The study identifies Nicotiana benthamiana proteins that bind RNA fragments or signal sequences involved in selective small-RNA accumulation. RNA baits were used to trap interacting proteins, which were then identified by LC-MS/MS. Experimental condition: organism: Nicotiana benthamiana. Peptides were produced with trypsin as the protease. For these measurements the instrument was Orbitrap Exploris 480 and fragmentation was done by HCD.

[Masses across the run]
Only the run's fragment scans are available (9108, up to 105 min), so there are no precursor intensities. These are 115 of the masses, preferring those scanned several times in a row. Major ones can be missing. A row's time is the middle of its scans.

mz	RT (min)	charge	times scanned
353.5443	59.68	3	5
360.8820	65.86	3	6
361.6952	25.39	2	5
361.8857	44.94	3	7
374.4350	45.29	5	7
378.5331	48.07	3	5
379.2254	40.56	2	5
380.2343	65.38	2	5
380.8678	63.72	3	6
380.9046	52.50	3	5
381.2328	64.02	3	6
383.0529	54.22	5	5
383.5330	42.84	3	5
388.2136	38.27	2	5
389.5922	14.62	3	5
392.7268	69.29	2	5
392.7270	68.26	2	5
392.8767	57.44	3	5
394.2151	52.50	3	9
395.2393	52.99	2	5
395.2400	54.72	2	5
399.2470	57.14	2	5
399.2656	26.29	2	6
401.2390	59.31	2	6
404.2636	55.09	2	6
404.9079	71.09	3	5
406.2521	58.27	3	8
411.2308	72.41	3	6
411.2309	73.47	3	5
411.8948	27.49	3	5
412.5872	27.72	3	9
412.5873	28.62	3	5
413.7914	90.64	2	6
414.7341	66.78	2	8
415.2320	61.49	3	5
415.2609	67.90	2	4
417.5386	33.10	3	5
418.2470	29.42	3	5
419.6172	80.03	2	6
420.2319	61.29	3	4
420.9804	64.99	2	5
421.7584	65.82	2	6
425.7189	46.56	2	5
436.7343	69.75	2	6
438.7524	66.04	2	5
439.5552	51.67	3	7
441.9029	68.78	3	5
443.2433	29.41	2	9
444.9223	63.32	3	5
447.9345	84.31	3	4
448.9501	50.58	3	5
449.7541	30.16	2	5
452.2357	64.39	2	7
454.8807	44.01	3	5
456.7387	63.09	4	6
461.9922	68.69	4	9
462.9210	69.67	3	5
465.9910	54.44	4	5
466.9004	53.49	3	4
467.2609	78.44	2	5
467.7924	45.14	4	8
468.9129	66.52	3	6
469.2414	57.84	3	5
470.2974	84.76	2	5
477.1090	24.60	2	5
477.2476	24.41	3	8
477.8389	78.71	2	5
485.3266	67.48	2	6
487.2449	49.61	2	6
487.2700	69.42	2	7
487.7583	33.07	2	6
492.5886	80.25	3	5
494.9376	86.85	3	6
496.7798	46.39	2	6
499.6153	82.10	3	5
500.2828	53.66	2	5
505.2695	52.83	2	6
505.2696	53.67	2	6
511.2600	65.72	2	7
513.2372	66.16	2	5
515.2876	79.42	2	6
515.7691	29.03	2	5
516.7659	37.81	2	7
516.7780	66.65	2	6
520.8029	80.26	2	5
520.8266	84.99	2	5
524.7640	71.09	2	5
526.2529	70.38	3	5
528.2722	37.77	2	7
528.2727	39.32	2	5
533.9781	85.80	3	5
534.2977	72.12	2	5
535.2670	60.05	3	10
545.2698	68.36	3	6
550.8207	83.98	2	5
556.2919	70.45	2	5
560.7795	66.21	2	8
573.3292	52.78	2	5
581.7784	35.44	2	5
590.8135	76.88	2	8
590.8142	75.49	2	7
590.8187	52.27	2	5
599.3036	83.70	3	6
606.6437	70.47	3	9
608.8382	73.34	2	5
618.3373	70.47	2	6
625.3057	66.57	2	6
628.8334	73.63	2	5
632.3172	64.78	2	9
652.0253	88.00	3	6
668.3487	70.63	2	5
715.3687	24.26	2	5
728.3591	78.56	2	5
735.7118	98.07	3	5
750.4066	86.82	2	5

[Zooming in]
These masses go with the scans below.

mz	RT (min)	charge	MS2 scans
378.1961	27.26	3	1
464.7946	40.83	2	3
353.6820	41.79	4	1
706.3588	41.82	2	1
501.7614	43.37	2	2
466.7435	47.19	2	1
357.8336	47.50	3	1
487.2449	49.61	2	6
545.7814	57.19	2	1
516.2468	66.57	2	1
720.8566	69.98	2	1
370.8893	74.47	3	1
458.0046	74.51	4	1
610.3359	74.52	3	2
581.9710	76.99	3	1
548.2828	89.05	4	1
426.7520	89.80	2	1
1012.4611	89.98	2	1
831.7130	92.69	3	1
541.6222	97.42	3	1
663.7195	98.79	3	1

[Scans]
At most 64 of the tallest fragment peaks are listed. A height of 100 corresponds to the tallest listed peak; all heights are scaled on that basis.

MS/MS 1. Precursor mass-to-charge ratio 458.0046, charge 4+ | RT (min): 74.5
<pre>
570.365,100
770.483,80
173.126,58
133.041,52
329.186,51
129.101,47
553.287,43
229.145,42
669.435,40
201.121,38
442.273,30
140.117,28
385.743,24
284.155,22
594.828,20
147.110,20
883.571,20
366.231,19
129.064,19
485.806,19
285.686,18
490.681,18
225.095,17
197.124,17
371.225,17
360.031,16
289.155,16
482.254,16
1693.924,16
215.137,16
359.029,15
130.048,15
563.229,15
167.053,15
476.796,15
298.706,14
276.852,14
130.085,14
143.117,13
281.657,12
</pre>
Peak identities: 147.11 [y1]; 229.15 [y4²⁺]; 570.37 [y5]; 285.69 [y5²⁺]; 669.44 [y6]; 770.48 [y7]; 385.74 [y7²⁺]; 883.57 [y8]; 485.81 [y9²⁺]; 371.23 [b3]; 129.10 [y1-H2O]; 130.09 [y1-NH3]; 476.80 [y9-H2O²⁺]; 482.25 [b4-H2O]; 553.29 [b5-H2O]; 129.06 [int AG]; 173.13 [int SL-CO]; 201.12 [int SL]; 215.14 [int LT]; 133.04 [imm(C(cam))]
Peptide matches: {"EKLEAAGC[+57.0215]SLTVLPGRK": 0.99}

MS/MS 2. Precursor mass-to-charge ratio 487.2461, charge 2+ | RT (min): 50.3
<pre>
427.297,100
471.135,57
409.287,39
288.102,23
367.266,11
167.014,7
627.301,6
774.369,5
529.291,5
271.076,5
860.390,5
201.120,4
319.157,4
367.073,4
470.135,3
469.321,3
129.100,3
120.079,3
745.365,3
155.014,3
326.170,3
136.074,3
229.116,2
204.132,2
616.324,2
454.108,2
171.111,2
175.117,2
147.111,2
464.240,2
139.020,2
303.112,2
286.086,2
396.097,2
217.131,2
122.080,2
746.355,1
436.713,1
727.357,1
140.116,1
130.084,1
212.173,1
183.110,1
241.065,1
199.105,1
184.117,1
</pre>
Peak identities: 147.11 [y1]; 204.13 [y2]; 319.16 [y3]; 529.29 [y5]; 616.32 [y6]; 745.37 [y7]; 860.39 [y8]; 229.12 [b2]; 129.10 [y1-H2O]; 130.08 [y1-NH3]; 727.36 [y7-H2O]; 201.12 [a2]
Peptide matches: {"IDESPLDGK": 0.90}

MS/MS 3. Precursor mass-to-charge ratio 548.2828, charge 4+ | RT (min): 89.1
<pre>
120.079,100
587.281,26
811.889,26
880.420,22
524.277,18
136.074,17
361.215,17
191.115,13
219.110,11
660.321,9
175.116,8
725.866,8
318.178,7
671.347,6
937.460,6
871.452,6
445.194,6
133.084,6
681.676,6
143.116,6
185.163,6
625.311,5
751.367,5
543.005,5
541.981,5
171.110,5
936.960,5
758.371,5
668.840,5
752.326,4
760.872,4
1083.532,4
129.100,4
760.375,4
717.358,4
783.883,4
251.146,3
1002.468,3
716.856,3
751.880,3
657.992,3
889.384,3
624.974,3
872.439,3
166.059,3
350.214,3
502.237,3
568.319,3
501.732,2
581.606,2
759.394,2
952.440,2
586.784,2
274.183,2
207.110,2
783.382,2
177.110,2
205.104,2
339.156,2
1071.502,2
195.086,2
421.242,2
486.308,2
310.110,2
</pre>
Peak identities: 175.12 [y1]; 274.18 [y2]; 361.22 [y3]; 524.28 [y4]; 671.35 [y5]; 758.37 [y6]; 871.45 [y7]; 1083.53 [y9]; 668.84 [y11²⁺]; 725.87 [y12²⁺]; 783.38 [y13²⁺]; 811.89 [y14²⁺]; 880.42 [y15²⁺]; 587.28 [y15³⁺]; 936.96 [y16²⁺]; 624.97 [y16³⁺]; 657.99 [y17³⁺]; 681.68 [y18³⁺]; 219.11 [b2]; 318.18 [b3]; 568.32 [b5]; 660.32 [b12²⁺]; 716.86 [b13²⁺]; 760.38 [b14²⁺]; 717.36 [y12-NH3²⁺]; 751.37 [b14-H2O²⁺]; 191.12 [a2]; 143.12 [int AV-CO]; 171.11 [int AV]; 195.09 [int HG]; 251.15 [int IH]; 310.11 [int HGD]; 350.21 [int VIH]; 120.08 [imm(F)]; 136.07 [imm(Y)]; 625.31 [y16³⁺ 13C]; 760.87 [b14²⁺ 13C]; 783.88 [y13²⁺ 13C]; 937.46 [y16²⁺ 13C]
Peptide matches: {"FAVIHGDNPRPDISFYSVR": 0.99}

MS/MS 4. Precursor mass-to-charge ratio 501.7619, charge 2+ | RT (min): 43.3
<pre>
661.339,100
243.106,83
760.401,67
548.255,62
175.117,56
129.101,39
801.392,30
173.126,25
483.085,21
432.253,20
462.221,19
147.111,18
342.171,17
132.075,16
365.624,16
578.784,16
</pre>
Peak identities: 175.12 [y1]; 548.26 [y4]; 661.34 [y5]; 760.40 [y6]; 243.11 [b3]; 342.17 [b4]
Peptide matches: {"GGQVIQNMR": 0.99}

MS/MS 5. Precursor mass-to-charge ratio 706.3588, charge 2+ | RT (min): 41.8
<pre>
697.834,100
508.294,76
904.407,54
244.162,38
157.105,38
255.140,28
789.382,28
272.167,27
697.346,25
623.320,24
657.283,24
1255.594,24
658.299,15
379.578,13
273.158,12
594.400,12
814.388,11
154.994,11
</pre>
Peak identities: 272.17 [y2]; 508.29 [y4]; 623.32 [y5]; 1255.59 [y11]; 789.38 [b7]; 904.41 [b8]; 157.11 [y1-H2O]; 255.14 [y2-NH3]; 697.35 [prec-H2O²⁺]; 697.83 [prec-NH3²⁺]
Peptide matches: {"RPYSAVDDVHPR": 0.90}

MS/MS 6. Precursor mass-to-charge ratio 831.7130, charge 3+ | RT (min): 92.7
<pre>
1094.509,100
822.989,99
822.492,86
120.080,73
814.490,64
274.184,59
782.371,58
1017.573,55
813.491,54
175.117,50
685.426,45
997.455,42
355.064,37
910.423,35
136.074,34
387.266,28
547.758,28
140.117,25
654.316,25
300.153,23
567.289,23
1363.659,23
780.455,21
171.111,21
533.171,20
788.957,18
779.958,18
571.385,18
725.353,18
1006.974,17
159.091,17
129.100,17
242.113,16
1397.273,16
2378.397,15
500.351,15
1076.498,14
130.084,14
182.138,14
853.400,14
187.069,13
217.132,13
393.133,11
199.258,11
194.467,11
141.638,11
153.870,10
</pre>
Peak identities: 175.12 [y1]; 567.29 [y5]; 654.32 [y6]; 725.35 [y7]; 782.37 [y8]; 853.40 [y9]; 910.42 [y10]; 997.46 [y11]; 1094.51 [y12]; 547.76 [y12²⁺]; 1076.50 [y12-H2O]; 242.11 [int PSG]; 120.08 [imm(F)]; 136.07 [imm(Y)]
Peptide matches: {"SEGDLMLNGAYFTPSGAGASASYAR": 0.90}

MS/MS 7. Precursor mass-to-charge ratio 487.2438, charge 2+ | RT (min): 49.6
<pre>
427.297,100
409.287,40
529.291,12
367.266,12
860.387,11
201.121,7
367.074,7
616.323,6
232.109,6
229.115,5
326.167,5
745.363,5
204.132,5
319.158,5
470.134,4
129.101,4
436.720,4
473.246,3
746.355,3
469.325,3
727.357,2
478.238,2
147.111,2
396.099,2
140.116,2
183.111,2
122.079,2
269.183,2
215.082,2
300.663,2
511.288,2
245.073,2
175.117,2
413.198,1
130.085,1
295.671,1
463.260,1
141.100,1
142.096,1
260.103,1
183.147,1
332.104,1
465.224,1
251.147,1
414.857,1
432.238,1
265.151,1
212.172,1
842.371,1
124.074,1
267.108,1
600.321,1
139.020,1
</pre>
Same precursor as scan 2. Recurring here: that scan's b2, y1, y2, y3, y5, y6, y7 and y8.
Peak identities: 147.11 [y1]; 204.13 [y2]; 319.16 [y3]; 432.24 [y4]; 529.29 [y5]; 265.15 [y5²⁺]; 616.32 [y6]; 745.36 [y7]; 860.39 [y8]; 229.12 [b2]; 129.10 [y1-H2O]; 130.09 [y1-NH3]; 727.36 [y7-H2O]; 842.37 [y8-H2O]; 201.12 [a2]; 478.24 [prec-H2O²⁺]; 326.17 [int PLD]; 332.10 [int DES]; 413.20 [int SPLD]
Peptide matches: {"IDESPLDGK": 0.99}

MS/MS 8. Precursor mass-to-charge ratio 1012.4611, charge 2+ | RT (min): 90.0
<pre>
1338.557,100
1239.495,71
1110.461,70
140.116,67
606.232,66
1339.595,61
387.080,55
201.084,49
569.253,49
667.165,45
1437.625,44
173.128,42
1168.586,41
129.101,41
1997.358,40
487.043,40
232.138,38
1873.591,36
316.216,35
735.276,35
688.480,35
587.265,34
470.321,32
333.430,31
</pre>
Peak identities: 232.14 [y2]; 606.23 [y6]; 735.28 [y7]; 1110.46 [y10]; 1239.50 [y11]; 1338.56 [y12]; 1437.63 [y13]; 587.27 [b6]; 569.25 [b6-H2O]; 173.13 [a2]; 201.08 [int AE]
Peptide matches: {"SLAEGEVVEFEVESGDDGR": 0.90}

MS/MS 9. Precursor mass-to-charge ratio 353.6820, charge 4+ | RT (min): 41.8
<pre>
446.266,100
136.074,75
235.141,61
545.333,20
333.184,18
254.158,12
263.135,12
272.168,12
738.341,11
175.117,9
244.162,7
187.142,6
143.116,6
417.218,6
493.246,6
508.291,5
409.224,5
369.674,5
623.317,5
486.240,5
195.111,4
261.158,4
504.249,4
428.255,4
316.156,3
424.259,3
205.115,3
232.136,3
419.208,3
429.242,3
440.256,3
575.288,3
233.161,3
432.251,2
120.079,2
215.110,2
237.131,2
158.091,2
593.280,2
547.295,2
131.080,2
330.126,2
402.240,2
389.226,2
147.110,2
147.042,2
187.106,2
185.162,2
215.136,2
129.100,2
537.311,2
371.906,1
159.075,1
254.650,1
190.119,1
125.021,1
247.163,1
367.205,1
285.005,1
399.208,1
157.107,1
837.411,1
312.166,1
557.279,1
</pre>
The same neutral mass as scan 5, at another charge and at about the same time. Shared peaks include that scan's y2, y4 and y5.
Peak identities: 175.12 [y1]; 272.17 [y2]; 409.22 [y3]; 205.12 [y3²⁺]; 508.29 [y4]; 254.65 [y4²⁺]; 623.32 [y5]; 312.17 [y5²⁺]; 738.34 [y6]; 369.67 [y6²⁺]; 837.41 [y7]; 419.21 [y7²⁺]; 254.16 [b2]; 417.22 [b3]; 504.25 [b4]; 575.29 [b5]; 157.11 [y1-H2O]; 158.09 [y1-NH3]; 237.13 [b2-NH3]; 399.21 [b3-H2O]; 486.24 [b4-H2O]; 557.28 [b5-H2O]; 389.23 [a3]; 547.30 [a5]; 330.13 [int VDD]; 136.07 [imm(Y)]
Peptide matches: {"RPYSAVDDVHPR": 0.99}

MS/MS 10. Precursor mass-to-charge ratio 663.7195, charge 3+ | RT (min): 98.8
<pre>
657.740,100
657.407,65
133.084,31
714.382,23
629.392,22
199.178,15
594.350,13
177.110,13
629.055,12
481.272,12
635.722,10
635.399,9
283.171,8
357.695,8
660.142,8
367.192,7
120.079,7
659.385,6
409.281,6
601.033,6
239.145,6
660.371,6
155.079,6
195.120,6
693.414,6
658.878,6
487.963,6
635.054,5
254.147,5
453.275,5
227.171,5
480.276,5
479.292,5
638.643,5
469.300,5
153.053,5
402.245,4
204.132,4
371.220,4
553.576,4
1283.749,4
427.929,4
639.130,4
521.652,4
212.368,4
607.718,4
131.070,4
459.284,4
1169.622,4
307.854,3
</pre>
Peak identities: 204.13 [y2]; 367.19 [y3]; 480.28 [y4]; 714.38 [y6]; 357.70 [y6²⁺]; 1169.62 [y10]; 227.17 [b2]; 594.35 [b7]; 199.18 [a2]
Peptide matches: {"ILPGVGGLLVQIDPHLYGK": 0.90}

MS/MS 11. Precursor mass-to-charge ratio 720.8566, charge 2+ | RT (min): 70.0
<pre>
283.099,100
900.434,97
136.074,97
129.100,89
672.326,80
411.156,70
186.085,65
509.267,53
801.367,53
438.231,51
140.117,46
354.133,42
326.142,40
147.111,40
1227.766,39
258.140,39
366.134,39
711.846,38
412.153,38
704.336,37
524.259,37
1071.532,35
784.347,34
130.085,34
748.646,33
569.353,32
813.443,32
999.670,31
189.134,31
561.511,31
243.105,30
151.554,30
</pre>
Peak identities: 147.11 [y1]; 438.23 [y3]; 509.27 [y4]; 672.33 [y5]; 801.37 [y6]; 900.43 [y7]; 186.09 [b2]; 129.10 [y1-H2O]; 130.09 [y1-NH3]; 258.14 [y2-NH3]; 784.35 [y6-NH3]; 283.10 [b3-NH3]; 354.13 [b4-NH3]; 411.16 [b5-NH3]; 711.85 [prec-H2O²⁺]; 243.11 [int GNA]; 136.07 [imm(Y)]
Peptide matches: {"QGNAGIVEYAYQK": 0.99}

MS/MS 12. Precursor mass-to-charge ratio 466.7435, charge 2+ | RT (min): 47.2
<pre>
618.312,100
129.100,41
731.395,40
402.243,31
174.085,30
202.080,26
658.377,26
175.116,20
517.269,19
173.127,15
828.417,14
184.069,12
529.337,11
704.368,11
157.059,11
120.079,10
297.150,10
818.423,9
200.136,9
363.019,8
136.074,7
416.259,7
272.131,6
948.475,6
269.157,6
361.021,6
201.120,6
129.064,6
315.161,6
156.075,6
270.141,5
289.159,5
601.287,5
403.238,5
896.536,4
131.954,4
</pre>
Peak identities: 175.12 [y1]; 289.16 [y2]; 402.24 [y3]; 517.27 [y4]; 618.31 [y5]; 731.40 [y6]; 818.42 [y7]; 202.08 [b2]; 315.16 [b3]; 272.13 [y2-NH3]; 601.29 [y5-NH3]; 184.07 [b2-H2O]; 297.15 [b3-H2O]; 174.09 [a2]; 173.13 [int SI-CO]; 201.12 [int SI]
Peptide matches: {"NSITDLNR": 0.99}

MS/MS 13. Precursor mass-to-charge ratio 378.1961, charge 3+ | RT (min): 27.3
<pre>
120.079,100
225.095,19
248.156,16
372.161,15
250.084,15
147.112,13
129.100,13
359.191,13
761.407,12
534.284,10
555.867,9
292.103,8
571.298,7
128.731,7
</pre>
Peak identities: 147.11 [y1]; 248.16 [y2]; 534.28 [y5]; 761.41 [y7]; 372.16 [b3]; 129.10 [y1-H2O]; 359.19 [y3-NH3]; 225.10 [int SH]; 120.08 [imm(F)]
Peptide matches: {"FSHLNSAQTK": 0.90}

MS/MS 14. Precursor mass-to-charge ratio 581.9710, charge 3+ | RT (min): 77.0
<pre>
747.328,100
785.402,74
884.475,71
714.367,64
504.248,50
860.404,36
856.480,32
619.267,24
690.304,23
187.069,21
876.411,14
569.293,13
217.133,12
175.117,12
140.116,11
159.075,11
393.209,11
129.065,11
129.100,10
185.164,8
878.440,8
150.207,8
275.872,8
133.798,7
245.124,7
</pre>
Peak identities: 175.12 [y1]; 504.25 [y5]; 619.27 [y6]; 690.30 [y7]; 747.33 [y8]; 860.40 [y9]; 714.37 [b6]; 785.40 [b7]; 393.21 [b7²⁺]; 884.48 [b8]; 245.12 [y2-NH3]; 856.48 [a8]; 129.07 [int GA]; 159.08 [int DA-CO]; 187.07 [int DA]
Peptide matches: {"RTLEVDAVIGADGANSR": 0.99}

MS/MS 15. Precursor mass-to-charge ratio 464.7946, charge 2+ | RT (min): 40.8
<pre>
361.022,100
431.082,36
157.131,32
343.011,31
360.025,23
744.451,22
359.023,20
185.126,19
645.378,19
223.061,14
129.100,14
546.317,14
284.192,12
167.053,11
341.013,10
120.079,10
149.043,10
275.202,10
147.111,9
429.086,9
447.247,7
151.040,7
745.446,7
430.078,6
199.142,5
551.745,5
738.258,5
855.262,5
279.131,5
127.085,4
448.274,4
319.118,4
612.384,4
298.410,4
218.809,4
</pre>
Peak identities: 147.11 [y1]; 275.20 [y2]; 447.25 [y4]; 546.32 [y5]; 645.38 [y6]; 744.45 [y7]; 185.13 [b2]; 284.19 [b3]; 129.10 [y1-H2O]; 157.13 [a2]
Peptide matches: {"AIVVVGDKK": 0.99}

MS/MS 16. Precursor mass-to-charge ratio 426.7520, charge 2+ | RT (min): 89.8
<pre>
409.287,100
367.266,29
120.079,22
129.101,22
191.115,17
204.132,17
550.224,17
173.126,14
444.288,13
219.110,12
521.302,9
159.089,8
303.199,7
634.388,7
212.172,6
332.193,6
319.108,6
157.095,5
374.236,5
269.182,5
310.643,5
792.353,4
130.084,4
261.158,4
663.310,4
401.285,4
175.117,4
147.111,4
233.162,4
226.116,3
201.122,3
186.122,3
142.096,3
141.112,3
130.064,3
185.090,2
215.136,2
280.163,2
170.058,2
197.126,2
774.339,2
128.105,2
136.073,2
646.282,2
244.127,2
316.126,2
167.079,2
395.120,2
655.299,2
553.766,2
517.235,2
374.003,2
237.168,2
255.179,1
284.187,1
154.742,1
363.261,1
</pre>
Peak identities: 147.11 [y1]; 204.13 [y2]; 303.20 [y3]; 374.24 [y4]; 521.30 [y5]; 261.16 [y5²⁺]; 634.39 [y6]; 219.11 [b2]; 332.19 [b3]; 129.10 [y1-H2O]; 130.08 [y1-NH3]; 186.12 [y2-H2O]; 191.12 [a2]; 120.08 [imm(F)]
Peptide matches: {"AFIFAVGK": 0.99}

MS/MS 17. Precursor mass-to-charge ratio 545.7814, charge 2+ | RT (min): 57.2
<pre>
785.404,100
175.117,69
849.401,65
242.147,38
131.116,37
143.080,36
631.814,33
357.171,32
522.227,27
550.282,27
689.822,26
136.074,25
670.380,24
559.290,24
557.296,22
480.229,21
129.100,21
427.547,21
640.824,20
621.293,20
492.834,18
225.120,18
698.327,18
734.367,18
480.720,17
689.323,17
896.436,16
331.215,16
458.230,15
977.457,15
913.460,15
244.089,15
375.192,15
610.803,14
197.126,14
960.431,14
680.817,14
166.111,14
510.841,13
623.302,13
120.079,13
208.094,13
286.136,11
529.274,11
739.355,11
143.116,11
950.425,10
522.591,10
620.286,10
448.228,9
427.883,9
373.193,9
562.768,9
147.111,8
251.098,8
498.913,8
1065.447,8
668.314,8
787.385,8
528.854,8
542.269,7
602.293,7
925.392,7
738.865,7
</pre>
Peak identities: 175.12 [y1]; 375.19 [y3]; 522.23 [y4]; 621.29 [y5]; 849.40 [y7]; 977.46 [y8]; 242.15 [b2]; 357.17 [b3]; 787.39 [b7]; 458.23 [y4-CH4SO]; 557.30 [y5-CH4SO]; 670.38 [y6-CH4SO]; 785.40 [y7-CH4SO]; 913.46 [y8-CH4SO]; 960.43 [y8-NH3]; 480.23 [y8-H2O²⁺]; 480.72 [y8-NH3²⁺]; 225.12 [b2-NH3]
Peptide matches: {"IQDLVM[+15.9949]AER": 0.99}

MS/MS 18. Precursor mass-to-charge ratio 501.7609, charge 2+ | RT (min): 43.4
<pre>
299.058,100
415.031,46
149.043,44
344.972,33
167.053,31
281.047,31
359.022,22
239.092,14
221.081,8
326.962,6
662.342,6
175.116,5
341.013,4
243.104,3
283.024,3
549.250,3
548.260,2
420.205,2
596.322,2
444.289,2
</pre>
Same precursor as scan 4 and at about the same time. Shared peaks include scan 4's b3, y1 and y4.
Peak identities: 175.12 [y1]; 420.21 [y3]; 548.26 [y4]; 243.10 [b3]
Peptide matches: {"GGQVIQNMR": 0.90}

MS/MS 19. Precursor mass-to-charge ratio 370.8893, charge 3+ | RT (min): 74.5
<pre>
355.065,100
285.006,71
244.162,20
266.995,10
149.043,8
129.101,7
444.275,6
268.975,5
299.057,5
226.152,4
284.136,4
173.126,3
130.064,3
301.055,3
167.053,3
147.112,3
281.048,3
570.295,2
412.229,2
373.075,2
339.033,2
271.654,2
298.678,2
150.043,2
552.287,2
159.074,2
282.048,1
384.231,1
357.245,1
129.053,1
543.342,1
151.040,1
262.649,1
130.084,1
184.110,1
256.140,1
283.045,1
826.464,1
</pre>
Peak identities: nothing assigned
Peptide matches: unassigned

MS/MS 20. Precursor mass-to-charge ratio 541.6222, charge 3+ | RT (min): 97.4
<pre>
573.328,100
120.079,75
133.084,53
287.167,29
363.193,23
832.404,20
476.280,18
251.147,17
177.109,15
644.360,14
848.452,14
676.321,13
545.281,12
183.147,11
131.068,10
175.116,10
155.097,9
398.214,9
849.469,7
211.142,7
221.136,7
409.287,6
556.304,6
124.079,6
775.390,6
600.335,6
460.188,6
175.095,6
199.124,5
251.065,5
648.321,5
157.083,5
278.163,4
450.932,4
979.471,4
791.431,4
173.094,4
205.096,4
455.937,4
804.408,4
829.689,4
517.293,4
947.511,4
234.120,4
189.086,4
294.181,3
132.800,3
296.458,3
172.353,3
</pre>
Peak identities: 175.12 [y1]; 363.19 [y3]; 476.28 [y4]; 573.33 [y5]; 287.17 [y5²⁺]; 644.36 [y6]; 791.43 [y7]; 848.45 [y8]; 947.51 [y9]; 251.15 [b2]; 398.21 [b3]; 545.28 [b4]; 676.32 [b5]; 775.39 [b6]; 832.40 [b7]; 979.47 [b8]; 173.09 [y3-H2O²⁺]; 556.30 [y5-NH3]; 278.16 [y5-H2O²⁺]; 648.32 [a5]; 804.41 [a7]; 183.15 [int PL-CO]; 189.09 [int TS]; 205.10 [int GF]; 211.14 [int PL]; 120.08 [imm(F)]
Peptide matches: {"LHFFMVGFAPLTSR": 0.99}

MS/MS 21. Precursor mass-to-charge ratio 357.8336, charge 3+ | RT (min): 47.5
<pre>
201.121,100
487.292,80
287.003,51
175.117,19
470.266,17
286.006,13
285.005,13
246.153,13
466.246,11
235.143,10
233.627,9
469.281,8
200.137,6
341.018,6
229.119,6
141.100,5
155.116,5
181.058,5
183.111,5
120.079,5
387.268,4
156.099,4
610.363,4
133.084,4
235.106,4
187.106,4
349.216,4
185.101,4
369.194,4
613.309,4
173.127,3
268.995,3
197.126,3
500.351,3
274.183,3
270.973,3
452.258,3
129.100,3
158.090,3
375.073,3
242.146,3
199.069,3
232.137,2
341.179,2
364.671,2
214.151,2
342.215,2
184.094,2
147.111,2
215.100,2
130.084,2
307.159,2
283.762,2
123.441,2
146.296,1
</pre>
Peak identities: 175.12 [y1]; 232.14 [y2]; 369.19 [y3]; 185.10 [y3²⁺]; 466.25 [y4]; 233.63 [y4²⁺]; 613.31 [y5]; 307.16 [y5²⁺]; 364.67 [y6²⁺]; 158.09 [y1-NH3]; 120.08 [imm(F)]
Peptide matches: {"EDVDFPHGR": 0.90}

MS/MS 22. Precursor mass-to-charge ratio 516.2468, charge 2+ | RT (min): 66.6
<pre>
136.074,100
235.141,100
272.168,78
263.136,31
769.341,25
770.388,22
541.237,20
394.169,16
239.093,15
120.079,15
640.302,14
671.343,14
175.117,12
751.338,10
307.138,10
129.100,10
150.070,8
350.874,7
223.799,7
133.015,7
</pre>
Peak identities: 307.14 [y2]; 394.17 [y3]; 541.24 [y4]; 640.30 [y5]; 769.34 [y6]; 263.14 [b2]; 129.10 [y1-H2O]; 751.34 [y6-H2O]; 235.14 [a2]; 120.08 [imm(F)]; 136.07 [imm(Y)]
Peptide matches: {"YVEVFSC[+57.0215]K": 0.99}

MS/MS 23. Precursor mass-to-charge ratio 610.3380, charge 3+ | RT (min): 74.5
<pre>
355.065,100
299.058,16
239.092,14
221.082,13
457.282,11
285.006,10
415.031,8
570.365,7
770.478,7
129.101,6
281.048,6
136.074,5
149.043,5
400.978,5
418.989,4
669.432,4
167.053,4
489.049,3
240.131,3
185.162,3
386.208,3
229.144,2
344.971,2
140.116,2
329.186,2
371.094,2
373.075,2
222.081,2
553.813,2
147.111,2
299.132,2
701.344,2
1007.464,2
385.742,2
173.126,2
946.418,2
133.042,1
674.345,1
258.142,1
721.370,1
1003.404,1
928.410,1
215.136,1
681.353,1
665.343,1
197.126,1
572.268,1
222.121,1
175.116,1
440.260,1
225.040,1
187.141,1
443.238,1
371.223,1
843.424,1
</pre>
The same neutral mass as scan 1, in a different charge state and at about the same time. Shared peaks include scan 1's b3, y1, y4²⁺, y5, y6, y7 and y7²⁺.
Peak identities: 147.11 [y1]; 457.28 [y4]; 229.14 [y4²⁺]; 570.37 [y5]; 669.43 [y6]; 770.48 [y7]; 385.74 [y7²⁺]; 258.14 [b2]; 371.22 [b3]; 946.42 [b9]; 129.10 [y1-H2O]; 440.26 [y4-NH3]; 721.37 [y14-NH3²⁺]; 240.13 [b2-H2O]; 681.35 [b7-H2O]; 928.41 [b9-H2O]; 572.27 [b11-NH3²⁺]; 133.04 [imm(C(cam))]
Peptide matches: {"EKLEAAGC[+57.0215]SLTVLPGRK": 0.99}

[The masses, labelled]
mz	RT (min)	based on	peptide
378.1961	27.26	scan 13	FSHLNSAQTK
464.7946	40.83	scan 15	AIVVVGDKK
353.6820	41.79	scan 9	RPYSAVDDVHPR
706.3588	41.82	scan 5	RPYSAVDDVHPR
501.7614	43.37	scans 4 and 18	GGQVIQNMR
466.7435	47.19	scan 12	NSITDLNR
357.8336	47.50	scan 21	EDVDFPHGR
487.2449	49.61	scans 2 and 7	IDESPLDGK
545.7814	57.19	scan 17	IQDLVM[+15.9949]AER
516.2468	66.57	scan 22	YVEVFSC[+57.0215]K
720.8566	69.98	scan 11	QGNAGIVEYAYQK
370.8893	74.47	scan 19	unknown
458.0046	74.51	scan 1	EKLEAAGC[+57.0215]SLTVLPGRK
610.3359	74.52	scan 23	EKLEAAGC[+57.0215]SLTVLPGRK
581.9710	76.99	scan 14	RTLEVDAVIGADGANSR
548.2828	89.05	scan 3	FAVIHGDNPRPDISFYSVR
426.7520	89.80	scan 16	AFIFAVGK
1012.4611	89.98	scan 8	SLAEGEVVEFEVESGDDGR
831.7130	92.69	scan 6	SEGDLMLNGAYFTPSGAGASASYAR
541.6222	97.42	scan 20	LHFFMVGFAPLTSR
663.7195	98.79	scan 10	ILPGVGGLLVQIDPHLYGK